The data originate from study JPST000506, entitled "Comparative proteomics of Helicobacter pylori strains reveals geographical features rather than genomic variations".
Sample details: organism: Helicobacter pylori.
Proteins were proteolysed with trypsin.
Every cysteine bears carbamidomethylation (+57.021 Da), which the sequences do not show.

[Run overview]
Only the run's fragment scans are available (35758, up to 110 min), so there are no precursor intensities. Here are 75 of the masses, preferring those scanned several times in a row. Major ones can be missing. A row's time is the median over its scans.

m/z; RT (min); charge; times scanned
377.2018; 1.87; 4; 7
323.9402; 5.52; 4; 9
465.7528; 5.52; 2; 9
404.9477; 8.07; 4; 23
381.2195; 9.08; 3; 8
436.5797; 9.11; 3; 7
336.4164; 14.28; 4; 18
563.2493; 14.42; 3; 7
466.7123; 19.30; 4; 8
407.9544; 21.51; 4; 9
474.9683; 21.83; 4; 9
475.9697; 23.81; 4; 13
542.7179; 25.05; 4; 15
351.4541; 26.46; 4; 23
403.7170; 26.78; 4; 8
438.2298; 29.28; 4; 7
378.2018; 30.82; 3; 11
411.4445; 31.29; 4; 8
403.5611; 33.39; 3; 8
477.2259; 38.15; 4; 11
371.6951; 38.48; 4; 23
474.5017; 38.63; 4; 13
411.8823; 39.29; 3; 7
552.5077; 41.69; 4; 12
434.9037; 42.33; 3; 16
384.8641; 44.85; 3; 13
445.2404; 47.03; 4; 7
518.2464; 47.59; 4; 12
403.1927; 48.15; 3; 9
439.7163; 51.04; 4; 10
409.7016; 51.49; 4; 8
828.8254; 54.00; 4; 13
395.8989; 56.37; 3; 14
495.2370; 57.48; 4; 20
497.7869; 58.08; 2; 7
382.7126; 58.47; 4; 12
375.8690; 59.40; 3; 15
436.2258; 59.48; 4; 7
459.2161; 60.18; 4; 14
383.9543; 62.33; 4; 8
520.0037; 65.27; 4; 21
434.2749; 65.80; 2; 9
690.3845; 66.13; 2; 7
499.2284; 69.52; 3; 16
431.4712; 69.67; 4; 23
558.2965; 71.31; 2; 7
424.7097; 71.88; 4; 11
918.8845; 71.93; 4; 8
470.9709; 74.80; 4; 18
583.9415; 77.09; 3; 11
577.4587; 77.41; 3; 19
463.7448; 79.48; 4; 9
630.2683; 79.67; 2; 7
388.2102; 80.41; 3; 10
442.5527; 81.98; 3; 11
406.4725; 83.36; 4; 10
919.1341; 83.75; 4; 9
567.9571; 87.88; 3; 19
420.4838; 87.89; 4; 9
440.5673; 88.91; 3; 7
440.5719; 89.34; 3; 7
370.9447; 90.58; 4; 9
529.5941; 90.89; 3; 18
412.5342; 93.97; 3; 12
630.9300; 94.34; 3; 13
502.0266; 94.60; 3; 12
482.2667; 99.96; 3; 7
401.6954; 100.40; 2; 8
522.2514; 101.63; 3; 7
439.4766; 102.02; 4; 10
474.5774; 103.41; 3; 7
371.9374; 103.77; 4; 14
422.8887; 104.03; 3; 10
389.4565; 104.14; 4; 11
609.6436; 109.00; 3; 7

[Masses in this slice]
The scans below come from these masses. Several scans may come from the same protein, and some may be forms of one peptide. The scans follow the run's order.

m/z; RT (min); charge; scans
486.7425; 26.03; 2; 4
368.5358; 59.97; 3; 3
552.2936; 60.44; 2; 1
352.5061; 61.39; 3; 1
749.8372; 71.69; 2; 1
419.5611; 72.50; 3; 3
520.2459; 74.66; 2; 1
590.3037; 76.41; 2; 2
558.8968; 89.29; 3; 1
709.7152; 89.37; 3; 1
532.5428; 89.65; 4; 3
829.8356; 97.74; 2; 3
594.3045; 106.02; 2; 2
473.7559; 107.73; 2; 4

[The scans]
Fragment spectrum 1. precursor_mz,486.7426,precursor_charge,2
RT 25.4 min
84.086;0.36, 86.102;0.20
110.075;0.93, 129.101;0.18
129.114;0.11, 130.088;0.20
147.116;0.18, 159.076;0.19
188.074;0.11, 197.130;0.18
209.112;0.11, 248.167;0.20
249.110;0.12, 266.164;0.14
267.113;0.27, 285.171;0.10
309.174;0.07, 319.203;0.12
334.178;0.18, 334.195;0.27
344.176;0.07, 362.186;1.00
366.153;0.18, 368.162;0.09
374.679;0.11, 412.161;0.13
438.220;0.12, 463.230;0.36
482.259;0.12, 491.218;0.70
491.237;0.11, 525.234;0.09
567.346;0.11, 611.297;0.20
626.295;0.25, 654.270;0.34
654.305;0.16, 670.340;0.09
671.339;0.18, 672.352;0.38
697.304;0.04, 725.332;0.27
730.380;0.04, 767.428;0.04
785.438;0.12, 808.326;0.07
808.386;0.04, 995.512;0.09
Assigned peaks: 147.116 y1 +K | 319.203 y3 +AT | 482.259 y4 +Y | 611.297 y5 +E | 374.679 y6++ +H | 362.186 b3 +[Gln->pyro-Glu]-QLH | 491.218 b4 +E | 725.332 b6 +YA | 129.101 y1-H2O | 130.088 y1-NH3 | 344.176 b3-H2O | 197.130 a2 | 463.230 a4
Peptide: [Gln->pyro-Glu]-QLHEYATK - near certain, 99%

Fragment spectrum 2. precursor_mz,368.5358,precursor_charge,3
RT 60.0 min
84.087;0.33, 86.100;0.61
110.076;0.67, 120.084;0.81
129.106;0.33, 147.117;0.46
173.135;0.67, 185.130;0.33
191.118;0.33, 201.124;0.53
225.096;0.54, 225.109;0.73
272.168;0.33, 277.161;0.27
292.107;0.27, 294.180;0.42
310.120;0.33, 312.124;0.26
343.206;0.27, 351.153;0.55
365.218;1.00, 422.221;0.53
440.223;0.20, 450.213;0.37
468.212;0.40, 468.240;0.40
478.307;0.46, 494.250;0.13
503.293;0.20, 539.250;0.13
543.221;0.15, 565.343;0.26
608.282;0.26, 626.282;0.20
Assigned peaks: 294.180 y2 +FK | 365.218 y3 +A | 478.307 y4 +I | 565.343 y5 +S | 225.096 b2 +SH | 312.124 b3 +S | 468.212 b5 +GV | 539.250 b6 +A | 626.282 b7 +S | 450.213 b5-H2O | 608.282 b7-H2O | 440.223 a5 | 120.084 immonium F
Peptide: SHSGVASIAFK - near certain, 99%

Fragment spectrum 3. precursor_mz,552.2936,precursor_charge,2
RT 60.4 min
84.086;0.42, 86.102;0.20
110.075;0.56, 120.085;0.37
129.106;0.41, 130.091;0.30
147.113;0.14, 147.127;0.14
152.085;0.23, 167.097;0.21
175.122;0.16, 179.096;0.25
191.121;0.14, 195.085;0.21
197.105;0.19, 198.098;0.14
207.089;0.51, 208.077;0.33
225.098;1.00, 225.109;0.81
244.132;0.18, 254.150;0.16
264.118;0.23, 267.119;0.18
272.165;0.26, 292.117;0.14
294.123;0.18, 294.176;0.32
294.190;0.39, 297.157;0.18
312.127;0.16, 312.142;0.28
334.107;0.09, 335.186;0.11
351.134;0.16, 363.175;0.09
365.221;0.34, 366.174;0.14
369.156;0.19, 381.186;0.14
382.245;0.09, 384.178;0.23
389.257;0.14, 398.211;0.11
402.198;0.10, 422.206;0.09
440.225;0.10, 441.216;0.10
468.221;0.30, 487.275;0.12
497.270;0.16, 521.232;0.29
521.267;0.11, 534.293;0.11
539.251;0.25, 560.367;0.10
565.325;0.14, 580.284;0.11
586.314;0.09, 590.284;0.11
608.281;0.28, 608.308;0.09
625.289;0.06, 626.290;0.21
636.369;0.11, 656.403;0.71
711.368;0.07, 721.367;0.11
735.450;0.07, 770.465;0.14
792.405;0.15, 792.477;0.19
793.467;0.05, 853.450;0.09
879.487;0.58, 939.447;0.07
Same neutral mass as scan 2, at another charge and at about the same time. The peaks in common include scan 2's b2, b3, b5, b6, b7, y2 and y3.
Assigned peaks: 147.113 y1 +K | 294.176 y2 +F | 365.221 y3 +A | 565.325 y5 +SI | 636.369 y6 +A | 735.450 y7 +V | 792.477 y8 +G | 879.487 y9 +S | 225.098 b2 +SH | 312.127 b3 +S | 369.156 b4 +G | 468.221 b5 +V | 539.251 b6 +A | 626.290 b7 +S | 207.089 b2-H2O | 294.123 b3-H2O | 608.281 b7-H2O | 721.367 b8-H2O | 792.405 b9-H2O | 197.105 a2 | 440.225 a5 | 381.186 int HSGV
Peptide: SHSGVASIAFK - near certain, 99%

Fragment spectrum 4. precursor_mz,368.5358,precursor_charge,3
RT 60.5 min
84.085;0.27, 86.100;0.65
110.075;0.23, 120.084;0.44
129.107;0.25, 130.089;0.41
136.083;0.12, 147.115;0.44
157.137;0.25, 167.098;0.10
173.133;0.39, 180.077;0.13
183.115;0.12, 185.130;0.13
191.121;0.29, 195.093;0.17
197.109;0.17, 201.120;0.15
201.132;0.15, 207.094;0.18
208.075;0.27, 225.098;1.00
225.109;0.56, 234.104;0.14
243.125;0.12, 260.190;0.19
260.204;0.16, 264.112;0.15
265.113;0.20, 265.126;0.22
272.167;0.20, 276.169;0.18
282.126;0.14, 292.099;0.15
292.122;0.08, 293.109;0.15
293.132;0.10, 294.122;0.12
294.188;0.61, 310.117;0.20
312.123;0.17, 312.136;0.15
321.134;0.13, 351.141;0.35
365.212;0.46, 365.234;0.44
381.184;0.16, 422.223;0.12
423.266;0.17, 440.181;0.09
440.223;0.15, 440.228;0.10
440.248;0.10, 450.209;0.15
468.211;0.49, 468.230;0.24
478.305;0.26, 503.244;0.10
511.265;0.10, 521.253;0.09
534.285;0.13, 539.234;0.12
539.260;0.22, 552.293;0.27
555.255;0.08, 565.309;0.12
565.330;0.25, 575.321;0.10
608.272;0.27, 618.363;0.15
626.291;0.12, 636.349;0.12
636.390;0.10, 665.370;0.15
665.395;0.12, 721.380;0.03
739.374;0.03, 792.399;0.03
The same precursor as scan 2 and at about the same time. Recurring here: scan 2's b2, b5, b6, b7, y3, y4 and y5.
Assigned peaks: 147.115 y1 +K | 365.212 y3 +AF | 183.115 y3++ | 478.305 y4 +I | 565.330 y5 +S | 440.248 y9++ | 225.098 b2 +SH | 312.136 b3 +S | 468.211 b5 +GV | 539.260 b6 +A | 626.291 b7 +S | 739.374 b8 +I | 276.169 y2-H2O | 618.363 y6-H2O | 294.122 b3-H2O | 351.141 b4-H2O | 450.209 b5-H2O | 521.253 b6-H2O | 608.272 b7-H2O | 792.399 b9-H2O | 440.228 a5 | 511.265 a6 | 552.293 precursor++ | 120.084 immonium F
Peptide: SHSGVASIAFK - near certain, 99%

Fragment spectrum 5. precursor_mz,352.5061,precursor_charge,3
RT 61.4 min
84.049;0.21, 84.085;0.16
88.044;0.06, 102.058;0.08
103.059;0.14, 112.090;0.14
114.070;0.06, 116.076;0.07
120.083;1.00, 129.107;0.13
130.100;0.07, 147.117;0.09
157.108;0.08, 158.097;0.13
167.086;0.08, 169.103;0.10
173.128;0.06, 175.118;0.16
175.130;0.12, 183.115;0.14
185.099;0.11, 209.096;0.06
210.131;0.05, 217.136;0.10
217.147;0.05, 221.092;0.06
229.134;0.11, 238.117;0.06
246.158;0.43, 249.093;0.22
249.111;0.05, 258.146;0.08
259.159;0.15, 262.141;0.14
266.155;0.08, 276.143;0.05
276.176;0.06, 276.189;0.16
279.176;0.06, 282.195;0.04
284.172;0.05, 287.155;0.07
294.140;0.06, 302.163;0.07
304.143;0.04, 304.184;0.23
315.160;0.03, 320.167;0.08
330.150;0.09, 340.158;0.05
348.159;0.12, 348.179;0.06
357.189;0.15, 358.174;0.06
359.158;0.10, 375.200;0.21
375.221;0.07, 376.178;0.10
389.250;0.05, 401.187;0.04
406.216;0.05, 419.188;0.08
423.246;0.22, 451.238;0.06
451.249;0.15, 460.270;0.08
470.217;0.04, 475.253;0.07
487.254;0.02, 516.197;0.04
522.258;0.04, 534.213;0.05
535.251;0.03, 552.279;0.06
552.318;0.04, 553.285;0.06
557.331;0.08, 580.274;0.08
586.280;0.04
Assigned peaks: 175.118 y1 +R | 246.158 y2 +A | 375.200 y3 +E | 522.258 y4 +F | 249.093 b2 +M[Oxidation]T | 348.159 b3 +V | 419.188 b4 +A | 534.213 b5 +D | 157.108 y1-H2O | 229.134 y2-NH3 | 357.189 y3-H2O | 358.174 y3-NH3 | 330.150 b3-H2O | 401.187 b4-H2O | 221.092 a2 | 320.167 a3 | 120.083 immonium F
Peptide: M[Oxidation]TVADFEAR - very likely, 90%

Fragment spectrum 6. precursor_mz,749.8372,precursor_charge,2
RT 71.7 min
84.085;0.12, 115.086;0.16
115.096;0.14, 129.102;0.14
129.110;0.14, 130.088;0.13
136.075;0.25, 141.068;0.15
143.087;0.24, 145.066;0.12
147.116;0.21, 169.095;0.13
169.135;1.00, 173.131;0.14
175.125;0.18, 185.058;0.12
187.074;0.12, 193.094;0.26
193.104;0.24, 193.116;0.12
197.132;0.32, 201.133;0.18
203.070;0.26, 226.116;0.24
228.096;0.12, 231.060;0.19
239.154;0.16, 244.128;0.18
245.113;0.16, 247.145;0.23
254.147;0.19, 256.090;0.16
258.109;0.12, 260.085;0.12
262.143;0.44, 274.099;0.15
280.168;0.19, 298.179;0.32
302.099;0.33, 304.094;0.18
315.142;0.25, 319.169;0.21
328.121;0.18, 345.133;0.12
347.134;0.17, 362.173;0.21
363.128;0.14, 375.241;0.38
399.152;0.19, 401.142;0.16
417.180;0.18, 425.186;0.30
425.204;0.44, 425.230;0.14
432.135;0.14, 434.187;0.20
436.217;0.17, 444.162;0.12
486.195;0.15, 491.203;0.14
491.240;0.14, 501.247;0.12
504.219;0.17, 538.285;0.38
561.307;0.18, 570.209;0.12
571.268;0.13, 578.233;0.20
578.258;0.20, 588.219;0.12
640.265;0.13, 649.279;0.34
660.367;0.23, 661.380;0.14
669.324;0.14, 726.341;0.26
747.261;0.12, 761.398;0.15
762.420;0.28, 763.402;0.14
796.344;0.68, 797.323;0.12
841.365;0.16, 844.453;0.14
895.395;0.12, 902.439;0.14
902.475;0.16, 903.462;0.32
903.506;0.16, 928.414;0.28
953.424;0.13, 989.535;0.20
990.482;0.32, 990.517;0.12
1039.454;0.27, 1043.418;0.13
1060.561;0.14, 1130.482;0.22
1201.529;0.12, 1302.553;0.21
Assigned peaks: 262.143 y2 +DK | 425.204 y3 +Y | 538.285 y4 +I | 669.324 y5 +M | 726.341 y6 +G | 841.365 y7 +D | 928.414 y8 +S | 1043.418 y9 +D | 1130.482 y10 +S | 1302.553 y12 +TA | 197.132 b2 +PV | 298.179 b3 +T | 571.268 b6 +ASD | 129.102 y1-H2O | 130.088 y1-NH3 | 244.128 y2-H2O | 245.113 y2-NH3 | 280.168 b3-H2O | 169.135 a2 | 304.094 int DGM | 417.180 int DGMI | 136.075 immonium Y
Peptide: PVTASDSDGMIYDK - near certain, 99%

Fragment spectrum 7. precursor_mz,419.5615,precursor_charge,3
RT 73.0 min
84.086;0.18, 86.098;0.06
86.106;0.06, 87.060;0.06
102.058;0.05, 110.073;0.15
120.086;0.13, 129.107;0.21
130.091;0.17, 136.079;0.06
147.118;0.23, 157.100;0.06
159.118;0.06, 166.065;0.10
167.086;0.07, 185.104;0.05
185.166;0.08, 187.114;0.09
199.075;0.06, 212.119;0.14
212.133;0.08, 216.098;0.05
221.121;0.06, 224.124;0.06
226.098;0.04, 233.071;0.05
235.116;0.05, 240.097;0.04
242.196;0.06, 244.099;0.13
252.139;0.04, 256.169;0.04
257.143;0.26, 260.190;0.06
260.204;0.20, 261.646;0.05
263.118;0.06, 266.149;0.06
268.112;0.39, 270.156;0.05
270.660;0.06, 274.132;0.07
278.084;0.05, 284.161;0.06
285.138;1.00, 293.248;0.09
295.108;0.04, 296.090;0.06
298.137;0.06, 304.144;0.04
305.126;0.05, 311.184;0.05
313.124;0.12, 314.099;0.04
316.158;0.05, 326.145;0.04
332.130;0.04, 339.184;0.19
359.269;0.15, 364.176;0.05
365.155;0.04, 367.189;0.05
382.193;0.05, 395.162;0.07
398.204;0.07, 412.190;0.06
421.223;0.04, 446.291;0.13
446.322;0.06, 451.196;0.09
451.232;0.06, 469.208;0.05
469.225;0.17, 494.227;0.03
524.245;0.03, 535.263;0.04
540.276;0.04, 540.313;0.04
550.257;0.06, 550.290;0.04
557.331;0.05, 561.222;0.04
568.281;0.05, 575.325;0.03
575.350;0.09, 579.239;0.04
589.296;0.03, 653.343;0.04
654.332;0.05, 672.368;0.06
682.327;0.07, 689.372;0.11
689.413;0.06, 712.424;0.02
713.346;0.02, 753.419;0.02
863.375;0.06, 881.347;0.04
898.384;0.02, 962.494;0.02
Assigned peaks: 260.204 y2 +IK | 359.269 y3 +V | 446.291 y4 +S | 575.350 y5 +E | 689.372 y6 +N | 285.138 b2 +FH | 382.193 b3 +P | 469.225 b4 +S | 235.116 b4++ | 568.281 b5 +V | 682.327 b6 +N | 557.331 y5-H2O | 672.368 y6-NH3 | 364.176 b3-H2O | 550.290 b5-H2O | 257.143 a2 | 421.223 int HPSV | 86.098 immonium L/I | 102.058 immonium E | 110.073 immonium H
Peptide: FHPSVNESVIK - near certain, 99%

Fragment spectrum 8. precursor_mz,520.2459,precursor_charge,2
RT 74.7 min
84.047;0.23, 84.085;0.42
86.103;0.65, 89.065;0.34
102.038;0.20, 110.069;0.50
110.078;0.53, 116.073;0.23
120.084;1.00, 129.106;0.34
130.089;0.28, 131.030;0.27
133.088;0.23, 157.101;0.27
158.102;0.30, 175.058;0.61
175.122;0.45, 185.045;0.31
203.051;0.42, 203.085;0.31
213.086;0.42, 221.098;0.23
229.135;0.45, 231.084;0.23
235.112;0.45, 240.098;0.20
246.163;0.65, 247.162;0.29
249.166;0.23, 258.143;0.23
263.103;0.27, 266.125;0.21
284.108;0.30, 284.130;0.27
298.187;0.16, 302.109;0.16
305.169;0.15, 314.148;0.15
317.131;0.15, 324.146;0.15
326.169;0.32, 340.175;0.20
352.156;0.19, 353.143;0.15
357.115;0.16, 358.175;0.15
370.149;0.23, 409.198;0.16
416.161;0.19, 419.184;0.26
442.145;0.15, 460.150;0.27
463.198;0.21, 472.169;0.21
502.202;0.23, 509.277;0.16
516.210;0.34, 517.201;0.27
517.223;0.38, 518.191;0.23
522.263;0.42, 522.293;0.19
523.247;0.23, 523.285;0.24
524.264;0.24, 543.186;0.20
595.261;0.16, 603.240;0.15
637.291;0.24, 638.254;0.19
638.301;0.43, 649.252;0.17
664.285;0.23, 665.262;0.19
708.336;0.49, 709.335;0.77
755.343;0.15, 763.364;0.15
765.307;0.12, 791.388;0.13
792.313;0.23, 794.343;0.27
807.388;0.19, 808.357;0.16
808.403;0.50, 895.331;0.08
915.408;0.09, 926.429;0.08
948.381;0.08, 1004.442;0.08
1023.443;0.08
Assigned peaks: 175.122 y1 +R | 522.263 y4 +FEA | 637.291 y5 +D | 708.336 y6 +A | 807.388 y7 +V | 794.343 b7 | 358.175 y3-NH3 | 314.148 b3-H2O | 120.084 immonium F
Peptide: MTVADFEAR - very likely, 90%

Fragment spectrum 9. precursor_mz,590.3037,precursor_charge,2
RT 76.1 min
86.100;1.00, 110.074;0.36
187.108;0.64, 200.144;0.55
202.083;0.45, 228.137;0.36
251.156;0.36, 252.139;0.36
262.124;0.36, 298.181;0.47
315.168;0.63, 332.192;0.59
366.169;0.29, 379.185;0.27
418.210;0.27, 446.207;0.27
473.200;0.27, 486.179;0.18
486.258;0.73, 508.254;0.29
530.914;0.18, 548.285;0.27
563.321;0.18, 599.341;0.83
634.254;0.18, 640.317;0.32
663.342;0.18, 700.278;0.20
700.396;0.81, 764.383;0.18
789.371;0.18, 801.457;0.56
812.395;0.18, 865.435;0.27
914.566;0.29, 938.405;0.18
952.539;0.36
Assigned peaks: 332.192 y4 | 663.342 y7 +LAM[Oxidation] | 764.383 y8 +T | 865.435 y9 +T | 202.083 b2 +NS | 315.168 b3 +L | 700.396 y8-CH4SO
Peptide: NSLTTLAM[Oxidation]GGAK - very likely, 90%

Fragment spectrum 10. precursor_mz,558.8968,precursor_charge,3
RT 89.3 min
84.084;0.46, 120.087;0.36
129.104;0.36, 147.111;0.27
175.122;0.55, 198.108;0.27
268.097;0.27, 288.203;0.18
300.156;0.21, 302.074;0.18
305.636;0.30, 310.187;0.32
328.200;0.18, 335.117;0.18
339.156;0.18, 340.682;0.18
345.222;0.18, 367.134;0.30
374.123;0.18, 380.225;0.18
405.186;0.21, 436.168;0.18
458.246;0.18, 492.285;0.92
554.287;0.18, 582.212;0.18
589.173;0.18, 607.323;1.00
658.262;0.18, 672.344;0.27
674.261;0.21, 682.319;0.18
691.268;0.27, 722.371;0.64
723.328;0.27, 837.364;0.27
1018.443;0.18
Assigned peaks: 175.122 y1 +R | 288.203 y2 +L | 345.222 y3 +G | 492.285 y4 +F | 607.323 y5 +D | 837.364 y7 +DD | 691.268 b6 | 328.200 y3-NH3
Peptide: KGNM[Oxidation]EDM[Oxidation]DDDFGLR - near certain, 99%

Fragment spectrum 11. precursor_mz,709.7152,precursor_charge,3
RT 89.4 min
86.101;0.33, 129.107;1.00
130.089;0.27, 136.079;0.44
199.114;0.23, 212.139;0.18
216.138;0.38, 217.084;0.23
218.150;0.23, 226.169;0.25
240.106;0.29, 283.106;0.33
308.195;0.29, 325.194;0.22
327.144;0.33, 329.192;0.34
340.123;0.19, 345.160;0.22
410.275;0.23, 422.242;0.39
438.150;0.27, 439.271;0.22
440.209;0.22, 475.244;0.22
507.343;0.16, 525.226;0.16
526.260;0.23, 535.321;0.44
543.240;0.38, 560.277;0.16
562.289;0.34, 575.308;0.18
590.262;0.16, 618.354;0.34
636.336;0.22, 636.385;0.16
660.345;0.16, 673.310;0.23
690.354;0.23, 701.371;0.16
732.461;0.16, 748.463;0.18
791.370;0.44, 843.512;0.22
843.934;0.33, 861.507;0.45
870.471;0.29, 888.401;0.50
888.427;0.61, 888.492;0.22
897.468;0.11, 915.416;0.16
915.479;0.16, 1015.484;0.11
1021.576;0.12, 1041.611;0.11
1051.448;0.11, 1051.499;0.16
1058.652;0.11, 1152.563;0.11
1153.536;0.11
Assigned peaks: 218.150 y2 +AK | 475.244 y4 +EQ | 562.289 y5 +S | 690.354 y6 +Q | 888.427 y8 +PT | 1051.499 y9 +Y | 526.260 y9++ | 1152.563 y10 +T | 843.934 y15++ | 216.138 b2 +SK | 748.463 b7 | 673.310 y6-NH3 | 212.139 b4-H2O++ | 618.354 b6-NH3 | 1058.652 b10-H2O | 308.195 int PPI | 422.242 int PPIN | 535.321 int PPINL | 543.240 int PTQSE
Peptide: SKPKPPINLTYPTQSEQAK - near certain, 99%

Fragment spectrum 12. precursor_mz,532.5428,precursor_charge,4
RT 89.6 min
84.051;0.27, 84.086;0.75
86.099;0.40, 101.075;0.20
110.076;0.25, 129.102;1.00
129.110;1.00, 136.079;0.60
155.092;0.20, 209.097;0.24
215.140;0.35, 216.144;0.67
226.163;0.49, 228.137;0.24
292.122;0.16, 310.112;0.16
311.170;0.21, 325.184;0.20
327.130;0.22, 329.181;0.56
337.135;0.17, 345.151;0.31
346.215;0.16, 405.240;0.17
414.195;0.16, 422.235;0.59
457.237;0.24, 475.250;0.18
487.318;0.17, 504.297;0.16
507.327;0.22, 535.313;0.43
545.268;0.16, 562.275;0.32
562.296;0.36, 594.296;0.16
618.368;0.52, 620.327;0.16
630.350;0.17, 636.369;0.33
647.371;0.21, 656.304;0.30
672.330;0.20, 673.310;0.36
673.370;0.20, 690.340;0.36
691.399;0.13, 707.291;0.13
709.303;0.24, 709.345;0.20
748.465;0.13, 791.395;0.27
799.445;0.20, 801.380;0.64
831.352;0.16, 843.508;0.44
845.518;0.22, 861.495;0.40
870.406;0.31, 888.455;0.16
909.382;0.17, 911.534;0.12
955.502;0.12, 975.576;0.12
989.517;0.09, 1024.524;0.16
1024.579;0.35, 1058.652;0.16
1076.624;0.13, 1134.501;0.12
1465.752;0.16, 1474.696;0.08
The same neutral mass as scan 11, at another charge and at about the same time. The peaks in common include scan 11's b7, y4 and y6.
Assigned peaks: 346.215 y3 +QAK | 475.250 y4 +E | 562.275 y5 +S | 690.340 y6 +Q | 791.395 y7 +T | 888.455 y8 +P | 748.465 b7 | 955.502 b17++ | 129.102 y1-H2O | 329.181 y3-NH3 | 457.237 y4-H2O | 672.330 y6-H2O | 673.310 y6-NH3 | 618.368 b6-NH3 | 1058.652 b10-H2O | 325.184 int PIN | 414.195 int PTQS | 636.369 int PPINLT | 86.099 immonium L/I | 136.079 immonium Y
Peptide: SKPKPPINLTYPTQSEQAK - very likely, 90%

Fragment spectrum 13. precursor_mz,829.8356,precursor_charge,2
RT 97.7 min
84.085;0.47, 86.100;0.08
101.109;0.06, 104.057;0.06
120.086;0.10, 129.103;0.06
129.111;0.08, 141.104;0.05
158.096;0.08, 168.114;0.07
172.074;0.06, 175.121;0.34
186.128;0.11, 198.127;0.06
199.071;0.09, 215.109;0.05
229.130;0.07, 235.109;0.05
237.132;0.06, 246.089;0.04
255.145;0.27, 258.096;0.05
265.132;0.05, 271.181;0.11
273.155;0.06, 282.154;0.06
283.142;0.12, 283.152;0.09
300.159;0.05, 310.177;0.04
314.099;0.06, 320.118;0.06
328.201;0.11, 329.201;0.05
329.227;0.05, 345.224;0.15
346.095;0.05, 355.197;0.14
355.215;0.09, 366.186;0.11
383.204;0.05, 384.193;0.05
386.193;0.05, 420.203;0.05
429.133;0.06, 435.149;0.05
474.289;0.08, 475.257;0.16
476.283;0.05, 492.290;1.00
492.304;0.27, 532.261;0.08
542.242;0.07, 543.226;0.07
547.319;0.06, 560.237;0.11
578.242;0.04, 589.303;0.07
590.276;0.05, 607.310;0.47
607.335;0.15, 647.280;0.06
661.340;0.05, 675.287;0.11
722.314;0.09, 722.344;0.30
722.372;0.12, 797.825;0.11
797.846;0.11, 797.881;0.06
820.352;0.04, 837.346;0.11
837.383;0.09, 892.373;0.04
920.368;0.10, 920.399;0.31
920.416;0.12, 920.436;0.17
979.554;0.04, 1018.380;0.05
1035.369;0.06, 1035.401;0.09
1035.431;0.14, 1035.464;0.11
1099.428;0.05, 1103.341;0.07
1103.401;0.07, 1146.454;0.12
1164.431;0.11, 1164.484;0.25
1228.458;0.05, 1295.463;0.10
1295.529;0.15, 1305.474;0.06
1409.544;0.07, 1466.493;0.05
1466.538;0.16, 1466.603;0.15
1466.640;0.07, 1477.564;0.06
Against scan 10, this peptide measures about 16.01 Da lighter. Recurring here: that scan's y1, y3, y4, y5 and y7.
Assigned peaks: 175.121 y1 +R | 345.224 y3 +GL | 492.290 y4 +F | 607.310 y5 +D | 722.344 y6 +D | 837.383 y7 +D | 1099.428 y9 +DM[Oxidation] | 1228.458 y10 +E | 675.287 b6 | 158.096 y1-NH3 | 271.181 y2-NH3 | 328.201 y3-NH3 | 475.257 y4-NH3 | 589.303 y5-H2O | 820.352 y7-NH3 | 1035.431 y9-CH4SO | 168.114 b2-H2O | 282.154 b3-H2O | 283.142 b3-NH3 | 542.242 b5-H2O | 543.226 b5-NH3 | 1466.538 b13-H2O | 647.280 a6 | 797.846 precursor-CH4SO++ | 435.149 int DDFG | 129.111 immonium R
Peptide: KGNMEDM[Oxidation]DDDFGLR - near certain, 99%

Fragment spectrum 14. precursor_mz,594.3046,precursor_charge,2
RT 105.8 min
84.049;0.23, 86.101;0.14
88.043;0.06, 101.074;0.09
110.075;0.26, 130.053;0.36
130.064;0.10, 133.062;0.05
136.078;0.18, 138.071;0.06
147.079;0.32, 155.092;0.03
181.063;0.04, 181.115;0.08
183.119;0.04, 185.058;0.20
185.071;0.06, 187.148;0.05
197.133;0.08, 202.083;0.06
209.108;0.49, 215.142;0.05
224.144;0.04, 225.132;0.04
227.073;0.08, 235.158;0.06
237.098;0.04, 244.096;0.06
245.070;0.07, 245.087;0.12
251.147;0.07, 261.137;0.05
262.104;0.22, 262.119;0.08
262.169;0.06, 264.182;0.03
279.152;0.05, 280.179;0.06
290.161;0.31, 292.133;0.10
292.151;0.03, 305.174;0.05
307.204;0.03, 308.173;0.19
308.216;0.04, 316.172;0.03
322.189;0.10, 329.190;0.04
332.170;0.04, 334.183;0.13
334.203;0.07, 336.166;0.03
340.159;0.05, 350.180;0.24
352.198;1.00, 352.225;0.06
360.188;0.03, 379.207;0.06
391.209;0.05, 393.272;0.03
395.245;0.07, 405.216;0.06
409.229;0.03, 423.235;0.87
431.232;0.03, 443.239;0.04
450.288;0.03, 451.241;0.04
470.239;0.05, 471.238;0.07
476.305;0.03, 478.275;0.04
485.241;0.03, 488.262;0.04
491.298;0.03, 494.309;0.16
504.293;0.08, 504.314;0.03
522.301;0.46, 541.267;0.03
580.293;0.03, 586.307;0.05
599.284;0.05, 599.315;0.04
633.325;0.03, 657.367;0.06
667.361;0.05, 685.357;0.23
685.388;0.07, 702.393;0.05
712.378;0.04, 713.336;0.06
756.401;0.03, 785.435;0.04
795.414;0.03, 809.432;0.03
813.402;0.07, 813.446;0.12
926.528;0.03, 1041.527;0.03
Assigned peaks: 147.079 y1 +Q | 262.104 y2 +D | 215.142 b2 +TL | 352.198 b3 +H | 423.235 b4 +A | 522.301 b5 +V | 685.357 b6 +Y | 926.528 b8 +QL | 1041.527 b9 +D | 244.096 y2-H2O | 485.241 y4-H2O | 334.183 b3-H2O | 504.293 b5-H2O | 667.361 b6-H2O | 795.414 b7-H2O | 187.148 a2 | 494.309 a5 | 308.173 int HAV | 322.189 int LHA | 405.216 int YQL | 471.238 int HAVY | 136.078 immonium Y
Peptide: TLHAVYQLDQ - near certain, 99%

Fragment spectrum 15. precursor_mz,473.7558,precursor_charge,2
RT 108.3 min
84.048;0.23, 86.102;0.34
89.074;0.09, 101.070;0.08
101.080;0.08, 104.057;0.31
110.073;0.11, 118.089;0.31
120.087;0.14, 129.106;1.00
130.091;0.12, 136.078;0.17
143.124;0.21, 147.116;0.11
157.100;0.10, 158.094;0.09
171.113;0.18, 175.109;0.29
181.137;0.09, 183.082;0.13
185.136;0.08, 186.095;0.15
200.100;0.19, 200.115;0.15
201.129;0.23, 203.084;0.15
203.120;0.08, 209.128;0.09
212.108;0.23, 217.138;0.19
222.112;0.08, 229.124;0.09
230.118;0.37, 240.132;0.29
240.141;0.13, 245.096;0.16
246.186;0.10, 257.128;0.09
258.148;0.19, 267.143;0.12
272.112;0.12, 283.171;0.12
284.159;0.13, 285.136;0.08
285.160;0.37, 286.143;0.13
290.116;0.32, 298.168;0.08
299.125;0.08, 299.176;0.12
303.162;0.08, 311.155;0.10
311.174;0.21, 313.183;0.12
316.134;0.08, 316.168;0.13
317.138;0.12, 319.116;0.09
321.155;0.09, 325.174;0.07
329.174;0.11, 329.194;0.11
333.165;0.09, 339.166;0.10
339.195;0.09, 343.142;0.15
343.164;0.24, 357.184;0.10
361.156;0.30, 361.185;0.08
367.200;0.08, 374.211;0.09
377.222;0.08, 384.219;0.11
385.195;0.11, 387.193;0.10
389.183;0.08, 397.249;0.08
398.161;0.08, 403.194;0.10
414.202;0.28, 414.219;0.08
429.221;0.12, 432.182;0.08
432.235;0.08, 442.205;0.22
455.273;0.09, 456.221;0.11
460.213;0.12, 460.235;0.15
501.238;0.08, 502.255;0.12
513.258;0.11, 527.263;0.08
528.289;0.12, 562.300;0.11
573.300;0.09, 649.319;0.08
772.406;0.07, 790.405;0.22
Assigned peaks: 118.089 y1 +V | 175.109 y2 +G | 303.162 y3 +Q | 374.211 y4 +A | 171.113 b2 +VA | 258.148 b3 +S | 573.300 b6 +AMI | 772.406 b8 +AQ | 285.160 y3-H2O | 286.143 y3-NH3 | 357.184 y4-NH3 | 240.132 b3-H2O | 311.174 b4-H2O | 442.205 b5-H2O | 101.070 immonium Q
Peptide: VASAMIAQGV - near certain, 99%

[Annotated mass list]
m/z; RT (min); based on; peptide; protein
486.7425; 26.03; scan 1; [Gln->pyro-Glu]-QLHEYATK; DUF1104 domain-containing protein (A0A7K1P0Q4)
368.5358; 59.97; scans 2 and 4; SHSGVASIAFK; lysC
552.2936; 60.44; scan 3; SHSGVASIAFK; lysC
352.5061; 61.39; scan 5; M[Oxidation]TVADFEAR; DUF1104 domain-containing protein (A0A7K1P0Q4)
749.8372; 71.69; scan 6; PVTASDSDGMIYDK; gdhA (or a close relative)
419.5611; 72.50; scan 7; FHPSVNESVIK; gdhA
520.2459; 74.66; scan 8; MTVADFEAR; DUF1104 domain-containing protein (A0A7K1P0Q4)
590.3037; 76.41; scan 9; NSLTTLAM[Oxidation]GGAK; gdhA
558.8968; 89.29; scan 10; KGNM[Oxidation]EDM[Oxidation]DDDFGLR; DUF1104 domain-containing protein (A0A7K1P0Q4)
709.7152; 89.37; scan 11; SKPKPPINLTYPTQSEQAK; Motility associated factor glycosyltransferase family protein (A0A7K1NYX0)
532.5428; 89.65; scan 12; SKPKPPINLTYPTQSEQAK; Motility associated factor glycosyltransferase family protein (A0A7K1NYX0)
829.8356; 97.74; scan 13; KGNMEDM[Oxidation]DDDFGLR; DUF1104 domain-containing protein (A0A7K1P0Q4)
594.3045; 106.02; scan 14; TLHAVYQLDQ; lysC
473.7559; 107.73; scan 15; VASAMIAQGV; gdhA

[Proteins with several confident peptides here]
- Scans 1, 5, 8, 10 and 13: 3 peptides of DUF1104 domain-containing protein (F7218_05370, A0A7K1P0Q4). These scans cover residues 68-75, 80-88 and 98-111 of its 156 residues.
- Scans 2, 3, 4 and 14: 2 peptides of Aspartokinase (lysC, O25827). These scans cover residues 352-362 and 396-405 of its 405 residues.
- Scans 6, 7, 9 and 15: 4 peptides of NADP-specific glutamate dehydrogenase (gdhA, Q9ZKD8). These scans cover residues 93-103, 113-124, 254-267 and 439-448 of its 448 residues. 1 of the peptides could also come from a close relative.